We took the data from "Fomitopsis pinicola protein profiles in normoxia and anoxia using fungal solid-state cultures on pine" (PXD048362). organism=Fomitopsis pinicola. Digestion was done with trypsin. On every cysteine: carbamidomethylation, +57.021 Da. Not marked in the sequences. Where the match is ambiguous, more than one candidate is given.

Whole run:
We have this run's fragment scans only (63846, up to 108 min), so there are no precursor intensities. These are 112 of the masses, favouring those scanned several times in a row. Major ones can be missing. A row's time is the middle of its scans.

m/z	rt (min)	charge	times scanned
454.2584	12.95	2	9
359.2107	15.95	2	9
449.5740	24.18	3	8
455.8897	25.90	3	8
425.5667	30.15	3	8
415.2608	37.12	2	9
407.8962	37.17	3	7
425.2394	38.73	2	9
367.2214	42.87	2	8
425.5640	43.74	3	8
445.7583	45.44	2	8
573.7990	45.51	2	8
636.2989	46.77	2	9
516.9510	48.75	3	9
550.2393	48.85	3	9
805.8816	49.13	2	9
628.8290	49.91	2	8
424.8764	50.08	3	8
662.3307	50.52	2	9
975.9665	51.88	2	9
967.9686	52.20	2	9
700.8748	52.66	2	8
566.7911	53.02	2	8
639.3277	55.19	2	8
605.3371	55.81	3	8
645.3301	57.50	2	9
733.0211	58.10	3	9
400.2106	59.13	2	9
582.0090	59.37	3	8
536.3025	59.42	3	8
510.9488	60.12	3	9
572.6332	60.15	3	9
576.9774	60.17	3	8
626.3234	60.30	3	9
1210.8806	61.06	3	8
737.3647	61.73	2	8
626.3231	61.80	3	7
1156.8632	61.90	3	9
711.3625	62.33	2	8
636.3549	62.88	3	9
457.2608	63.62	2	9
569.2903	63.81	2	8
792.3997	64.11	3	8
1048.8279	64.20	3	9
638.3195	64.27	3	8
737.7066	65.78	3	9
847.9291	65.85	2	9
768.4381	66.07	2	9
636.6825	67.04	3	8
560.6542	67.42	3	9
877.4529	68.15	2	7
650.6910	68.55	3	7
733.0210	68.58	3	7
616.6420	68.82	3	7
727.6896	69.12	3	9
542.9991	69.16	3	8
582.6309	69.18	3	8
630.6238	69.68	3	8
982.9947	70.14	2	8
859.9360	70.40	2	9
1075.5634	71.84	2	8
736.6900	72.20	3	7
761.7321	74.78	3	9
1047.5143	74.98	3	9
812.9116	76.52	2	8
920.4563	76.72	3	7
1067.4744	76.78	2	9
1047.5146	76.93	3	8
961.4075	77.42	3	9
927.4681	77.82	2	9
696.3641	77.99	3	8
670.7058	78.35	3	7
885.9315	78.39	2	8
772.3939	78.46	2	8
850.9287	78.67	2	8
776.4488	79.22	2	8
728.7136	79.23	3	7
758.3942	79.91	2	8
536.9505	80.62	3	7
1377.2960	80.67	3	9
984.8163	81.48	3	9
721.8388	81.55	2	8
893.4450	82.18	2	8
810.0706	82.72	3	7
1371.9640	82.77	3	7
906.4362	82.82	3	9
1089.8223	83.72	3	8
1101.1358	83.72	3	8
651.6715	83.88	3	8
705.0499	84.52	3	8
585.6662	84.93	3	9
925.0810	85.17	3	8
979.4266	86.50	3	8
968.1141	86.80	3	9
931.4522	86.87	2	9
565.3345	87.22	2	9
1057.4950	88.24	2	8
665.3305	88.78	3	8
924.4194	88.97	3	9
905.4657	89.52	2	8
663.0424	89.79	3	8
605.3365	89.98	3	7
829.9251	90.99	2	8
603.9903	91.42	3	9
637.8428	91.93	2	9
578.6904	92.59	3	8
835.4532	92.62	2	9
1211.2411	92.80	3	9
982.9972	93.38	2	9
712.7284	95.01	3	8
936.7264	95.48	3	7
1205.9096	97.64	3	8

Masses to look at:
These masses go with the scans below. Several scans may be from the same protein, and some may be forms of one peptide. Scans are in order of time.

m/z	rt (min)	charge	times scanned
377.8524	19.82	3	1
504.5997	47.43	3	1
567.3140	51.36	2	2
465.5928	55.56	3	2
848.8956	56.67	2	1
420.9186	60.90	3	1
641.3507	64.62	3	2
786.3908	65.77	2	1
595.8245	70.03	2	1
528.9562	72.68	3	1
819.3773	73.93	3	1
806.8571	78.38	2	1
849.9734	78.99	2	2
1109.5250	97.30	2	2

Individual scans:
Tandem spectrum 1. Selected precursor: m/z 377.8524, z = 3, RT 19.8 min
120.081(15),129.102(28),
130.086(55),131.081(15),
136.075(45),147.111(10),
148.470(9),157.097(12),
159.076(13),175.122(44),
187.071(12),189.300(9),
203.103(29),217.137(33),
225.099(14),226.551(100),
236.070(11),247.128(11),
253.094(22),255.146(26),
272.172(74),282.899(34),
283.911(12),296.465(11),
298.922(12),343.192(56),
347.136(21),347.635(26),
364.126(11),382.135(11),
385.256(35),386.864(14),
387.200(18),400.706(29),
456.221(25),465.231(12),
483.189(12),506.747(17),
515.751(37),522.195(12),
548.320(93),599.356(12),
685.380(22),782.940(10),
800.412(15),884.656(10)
Peaks accounted for:
y4	548.320
y2	272.172
y5++	343.192
imm(Y)	136.075
y1	175.122
y8++	515.751
y3	385.256
b2	203.103
y6++	400.706
y2-NH3	255.146
y7-H2O++	456.221
y5	685.380
internal-DH	253.094
y8-H2O++	506.747
y6	800.412
internal-DH-CO	225.099
y7++	465.231
internal-EDH	382.135
internal-EDH-H2O	364.126
Top hit: TTEDHYLPR (99%)

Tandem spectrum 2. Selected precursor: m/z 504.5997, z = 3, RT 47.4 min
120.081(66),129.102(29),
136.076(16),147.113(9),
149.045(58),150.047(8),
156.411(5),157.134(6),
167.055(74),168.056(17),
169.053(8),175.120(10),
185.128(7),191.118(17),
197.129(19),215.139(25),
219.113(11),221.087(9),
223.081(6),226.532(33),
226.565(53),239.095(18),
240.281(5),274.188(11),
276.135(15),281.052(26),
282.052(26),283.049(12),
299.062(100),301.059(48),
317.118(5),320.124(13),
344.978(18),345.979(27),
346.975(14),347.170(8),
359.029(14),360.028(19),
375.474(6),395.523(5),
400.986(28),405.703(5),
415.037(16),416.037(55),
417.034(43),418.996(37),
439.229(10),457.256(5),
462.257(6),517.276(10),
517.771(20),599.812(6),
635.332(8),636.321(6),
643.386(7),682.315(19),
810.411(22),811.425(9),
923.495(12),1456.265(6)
Peaks accounted for:
imm(F)	120.081
a2	215.139
y6	810.411
y8-NH3++	517.771
y5	682.315
imm(Y)	136.076
y7	923.495
y1	175.120
y8-H2O++	517.276
y3	439.229
y10++	635.332
y7++	462.257
y9++	599.812
y6++	405.703
Top hit: ELAFQIKNEYTR (99%)

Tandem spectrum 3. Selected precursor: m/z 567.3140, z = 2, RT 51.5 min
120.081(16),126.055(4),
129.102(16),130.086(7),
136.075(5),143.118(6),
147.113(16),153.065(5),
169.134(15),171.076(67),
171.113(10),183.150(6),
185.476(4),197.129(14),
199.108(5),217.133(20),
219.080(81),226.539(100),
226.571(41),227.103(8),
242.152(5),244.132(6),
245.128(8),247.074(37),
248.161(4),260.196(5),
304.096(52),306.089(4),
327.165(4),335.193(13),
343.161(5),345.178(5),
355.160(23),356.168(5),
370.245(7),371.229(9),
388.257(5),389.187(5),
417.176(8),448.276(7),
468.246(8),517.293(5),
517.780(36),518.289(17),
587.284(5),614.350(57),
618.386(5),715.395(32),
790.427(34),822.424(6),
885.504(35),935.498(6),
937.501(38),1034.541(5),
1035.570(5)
Peaks accounted for:
y9	937.501
y10++	517.780
y8	790.427
y7-H2O	715.395
imm(F)	120.081
y1	147.113
y1-H2O	129.102
a2	169.134
b2	197.129
y3	335.193
internal-AVIS	371.229
internal-PFGD	417.176
y1-NH3	130.086
y4	448.276
b6	587.284
internal-GDAV	343.161
y6	618.386
y2	248.161
Top hit: VPFGDAVISTK (99%)
Looks chimeric with: DMGLTPEQLK [z=2] - b2 247.074, y2 260.196, b3 304.096, y3 388.257, y5 614.350, y8 885.504

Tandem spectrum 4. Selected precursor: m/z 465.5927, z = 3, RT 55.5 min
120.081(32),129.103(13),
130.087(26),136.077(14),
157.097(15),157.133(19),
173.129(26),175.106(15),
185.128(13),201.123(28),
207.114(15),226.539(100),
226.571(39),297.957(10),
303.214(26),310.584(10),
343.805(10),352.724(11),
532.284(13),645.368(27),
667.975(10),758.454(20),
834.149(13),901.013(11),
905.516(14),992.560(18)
Peaks accounted for:
imm(F)	120.081
y5	645.368
y2	303.214
y6	758.454
y8	992.560
a2	175.106
y7	905.516
y4	532.284
Top hit: TTSLSFLLNDKR (99%)

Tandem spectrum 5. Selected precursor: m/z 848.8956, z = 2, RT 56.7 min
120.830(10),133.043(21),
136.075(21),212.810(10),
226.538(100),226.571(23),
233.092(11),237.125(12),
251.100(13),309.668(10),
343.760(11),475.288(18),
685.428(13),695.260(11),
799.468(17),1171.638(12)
Peaks accounted for:
imm(C(cam))	133.043
imm(Y)	136.075
y5	475.288
y8	799.468
y7	685.428
a2	251.100
y12	1171.638
Top hit: YDCSSADVNPIGAISK (90%)

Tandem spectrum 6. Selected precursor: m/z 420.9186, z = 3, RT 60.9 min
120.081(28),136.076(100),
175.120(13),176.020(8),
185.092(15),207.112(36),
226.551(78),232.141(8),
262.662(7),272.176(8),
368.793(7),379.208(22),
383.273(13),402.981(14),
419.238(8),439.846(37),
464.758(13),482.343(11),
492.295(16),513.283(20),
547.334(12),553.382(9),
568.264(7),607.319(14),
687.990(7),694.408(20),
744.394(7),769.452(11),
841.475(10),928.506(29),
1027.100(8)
Peaks accounted for:
imm(F)	120.081
y3	379.208
y4	492.295
y5	607.319
y1	175.120
b3	383.273
b4	482.343
b7	769.452
b5	553.382
y2	232.141
Top hit: RILVATDIFGR (99%)
Looks chimeric with: YAPSFFKFPR [z=3] - y3 419.238, y4 547.334, y6 841.475, y7 928.506

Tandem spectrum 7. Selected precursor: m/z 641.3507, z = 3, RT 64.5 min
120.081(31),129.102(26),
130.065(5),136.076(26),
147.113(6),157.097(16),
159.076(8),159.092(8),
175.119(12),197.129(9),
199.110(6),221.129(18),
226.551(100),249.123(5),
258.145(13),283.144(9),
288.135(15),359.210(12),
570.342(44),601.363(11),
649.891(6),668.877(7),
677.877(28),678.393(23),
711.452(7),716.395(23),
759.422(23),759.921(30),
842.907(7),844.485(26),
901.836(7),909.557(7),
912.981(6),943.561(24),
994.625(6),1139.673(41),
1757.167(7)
Peaks accounted for:
y10++	570.342
y10	1139.673
imm(F)	120.081
y14++ isotope	759.921
y13++	677.877
imm(Y)	136.076
y7	844.485
a2	129.102
y8	943.561
y14++	759.422
y6	716.395
internal-TF-CO	221.129
b2	157.097
b3	258.145
y1	175.119
y5	601.363
internal-PV	197.129
internal-GT	159.076
y13-H2O++	668.877
internal-TP	199.110
internal-TF	249.123
Top hit: VGTFYGGTPVVKDAELLR (99%)

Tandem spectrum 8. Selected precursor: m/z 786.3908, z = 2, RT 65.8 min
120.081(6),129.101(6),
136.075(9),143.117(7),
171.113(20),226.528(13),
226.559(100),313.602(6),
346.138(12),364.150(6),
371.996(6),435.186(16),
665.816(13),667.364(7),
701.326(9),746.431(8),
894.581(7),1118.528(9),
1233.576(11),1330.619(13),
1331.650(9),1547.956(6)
Peaks accounted for:
b2	171.113
y11	1330.619
y11++	665.816
y10	1233.576
y12++	701.326
y6	746.431
a2	143.117
Top hit: VAAPDENEMVEVLR (90%)

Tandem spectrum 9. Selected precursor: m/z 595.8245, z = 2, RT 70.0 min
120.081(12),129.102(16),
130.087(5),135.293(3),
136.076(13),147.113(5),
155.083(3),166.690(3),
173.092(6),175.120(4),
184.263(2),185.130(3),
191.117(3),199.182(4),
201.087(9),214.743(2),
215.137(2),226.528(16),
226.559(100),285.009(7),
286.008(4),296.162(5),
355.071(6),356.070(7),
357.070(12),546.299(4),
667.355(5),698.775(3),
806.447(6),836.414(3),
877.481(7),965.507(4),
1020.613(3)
Peaks accounted for:
y1-H2O	129.102
imm(F)	120.081
b2	201.087
y8	877.481
a2	173.092
y7	806.447
b3-H2O	296.162
y1-NH3	130.087
y1	147.113
y5	546.299
Top hit: EALAFLDVNAK (99%)

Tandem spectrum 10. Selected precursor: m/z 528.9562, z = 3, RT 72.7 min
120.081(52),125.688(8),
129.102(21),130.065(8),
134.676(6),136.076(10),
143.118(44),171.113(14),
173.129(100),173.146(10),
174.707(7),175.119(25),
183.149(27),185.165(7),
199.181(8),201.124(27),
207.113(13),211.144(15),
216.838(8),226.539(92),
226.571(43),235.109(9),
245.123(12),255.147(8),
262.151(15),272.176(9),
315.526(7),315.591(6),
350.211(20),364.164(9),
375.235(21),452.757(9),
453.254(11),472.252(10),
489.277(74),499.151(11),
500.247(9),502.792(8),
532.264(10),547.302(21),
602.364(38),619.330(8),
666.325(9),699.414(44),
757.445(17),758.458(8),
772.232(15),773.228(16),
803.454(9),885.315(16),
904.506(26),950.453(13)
Peaks accounted for:
a2	173.129
imm(F)	120.081
b2	201.124
y8	904.506
y1	175.119
y4	547.302
y8++ isotope	453.254
y8++	452.757
y7	803.454
y11++	619.330
Top hit: SLFSFVTGAKPQFR (90%)

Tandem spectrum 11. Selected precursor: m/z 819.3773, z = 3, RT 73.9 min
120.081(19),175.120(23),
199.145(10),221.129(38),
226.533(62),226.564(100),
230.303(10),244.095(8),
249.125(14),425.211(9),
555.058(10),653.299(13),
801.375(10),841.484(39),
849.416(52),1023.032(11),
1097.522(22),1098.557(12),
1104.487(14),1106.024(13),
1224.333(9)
Peaks accounted for: -
Top hit: unassigned

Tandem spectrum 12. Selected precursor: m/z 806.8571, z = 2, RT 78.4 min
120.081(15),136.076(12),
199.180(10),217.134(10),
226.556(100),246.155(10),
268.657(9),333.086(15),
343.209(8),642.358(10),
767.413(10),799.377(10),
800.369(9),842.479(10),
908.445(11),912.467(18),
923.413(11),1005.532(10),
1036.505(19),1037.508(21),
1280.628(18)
Peaks accounted for:
y10 isotope	1037.508
y10	1036.505
y12	1280.628
b3	333.086
imm(F)	120.081
y8	908.445
y2	246.155
Top hit: CGDPFGAAFSLDEAR (90%)

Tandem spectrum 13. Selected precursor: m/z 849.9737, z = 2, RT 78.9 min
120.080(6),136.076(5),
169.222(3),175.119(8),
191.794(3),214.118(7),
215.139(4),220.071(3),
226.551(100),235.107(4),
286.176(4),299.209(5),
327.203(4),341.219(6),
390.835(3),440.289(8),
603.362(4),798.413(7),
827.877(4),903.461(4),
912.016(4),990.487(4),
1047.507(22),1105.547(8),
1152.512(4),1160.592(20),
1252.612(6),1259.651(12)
Peaks accounted for:
y10	1047.507
y11	1160.592
y12	1259.651
y1	175.119
b5	440.289
b3	214.118
internal-GGLL	341.219
a4	299.209
y9	990.487
b4	327.203
y8	903.461
Top hit: VGGLLVLGSANVDESLR (99%)

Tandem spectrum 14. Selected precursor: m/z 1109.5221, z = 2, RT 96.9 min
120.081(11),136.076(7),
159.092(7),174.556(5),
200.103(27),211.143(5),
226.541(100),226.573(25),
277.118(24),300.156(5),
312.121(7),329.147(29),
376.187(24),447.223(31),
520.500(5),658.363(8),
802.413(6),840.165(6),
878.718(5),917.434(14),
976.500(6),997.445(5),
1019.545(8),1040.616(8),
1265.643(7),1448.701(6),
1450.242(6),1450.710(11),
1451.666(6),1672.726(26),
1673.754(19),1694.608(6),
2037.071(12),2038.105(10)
Peaks accounted for:
b4	447.223
y15	1672.726
b2	277.118
b3	376.187
imm(F)	120.081
imm(Y)	136.076
internal-EVA	300.156
Top hit: FEVAVPELPDHIDPASYMTS (60%)
Looks chimeric with: AQEVPSWASGNYPLIEHEYDAIVVGAGGAGLR [z=3] - b2 200.103, b3 329.147, y8 658.363, y12 1040.616, y20 2037.071

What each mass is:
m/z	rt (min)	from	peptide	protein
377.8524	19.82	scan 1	TTEDHYLPR	Glutamine-dependent NAD(+) synthetase (S8FI56)
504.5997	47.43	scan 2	ELAFQIKNEYTR	ATP-dependent RNA helicase SUB2 (S8E4A4)
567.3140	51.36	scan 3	VPFGDAVISTK	Glutamine-dependent NAD(+) synthetase (S8FI56)
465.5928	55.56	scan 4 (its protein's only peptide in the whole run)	TTSLSFLLNDKR	Glycerophosphocholine acyltransferase 1 (A0A165SYU3) (rests on one peptide)
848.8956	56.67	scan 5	YDCSSADVNPIGAISK	Glutamine-dependent NAD(+) synthetase (S8FI56)
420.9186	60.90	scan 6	RILVATDIFGR	ATP-dependent RNA helicase SUB2 (S8E4A4)
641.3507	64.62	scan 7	VGTFYGGTPVVKDAELLR	ATP-dependent RNA helicase SUB2 (S8E4A4)
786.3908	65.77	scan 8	VAAPDENEMVEVLR	Replication factor C subunit 5 (S8F2B0)
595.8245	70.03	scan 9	EALAFLDVNAK	Uncharacterized protein (S8DQM1)
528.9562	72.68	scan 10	SLFSFVTGAKPQFR	Glutamine-dependent NAD(+) synthetase (S8FI56)
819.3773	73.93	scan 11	unassigned	-
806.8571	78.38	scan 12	CGDPFGAAFSLDEAR	Uncharacterized protein (S8DQM1)
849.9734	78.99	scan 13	VGGLLVLGSANVDESLR	Glutamine-dependent NAD(+) synthetase (S8FI56)
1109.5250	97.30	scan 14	FEVAVPELPDHIDPASYMTS (uncertain)	ATP-dependent RNA helicase SUB2 (S8E4A4), if the peptide is right

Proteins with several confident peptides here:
- Scans 1, 3, 5, 10 and 13: 5 peptides of Glutamine-dependent NAD(+) synthetase (FOMPIDRAFT_159416, S8FI56, Fomitopsis schrenkii). These scans cover residues 137-145, 156-166, 467-480, 518-534 and 540-555 of its 719 residues.
- Scans 2, 6 and 7: 3 peptides of ATP-dependent RNA helicase SUB2 (FOMPIDRAFT_160980, S8E4A4, Fomitopsis schrenkii). These scans cover residues 136-147, 157-174 and 353-363 of its 440 residues. Scan 14 may belong here too.
- Scans 9 and 12: 2 peptides of Uncharacterized protein (FOMPIDRAFT_1132135, S8DQM1, Fomitopsis schrenkii). These scans cover residues 208-218 and 431-445 of its 861 residues.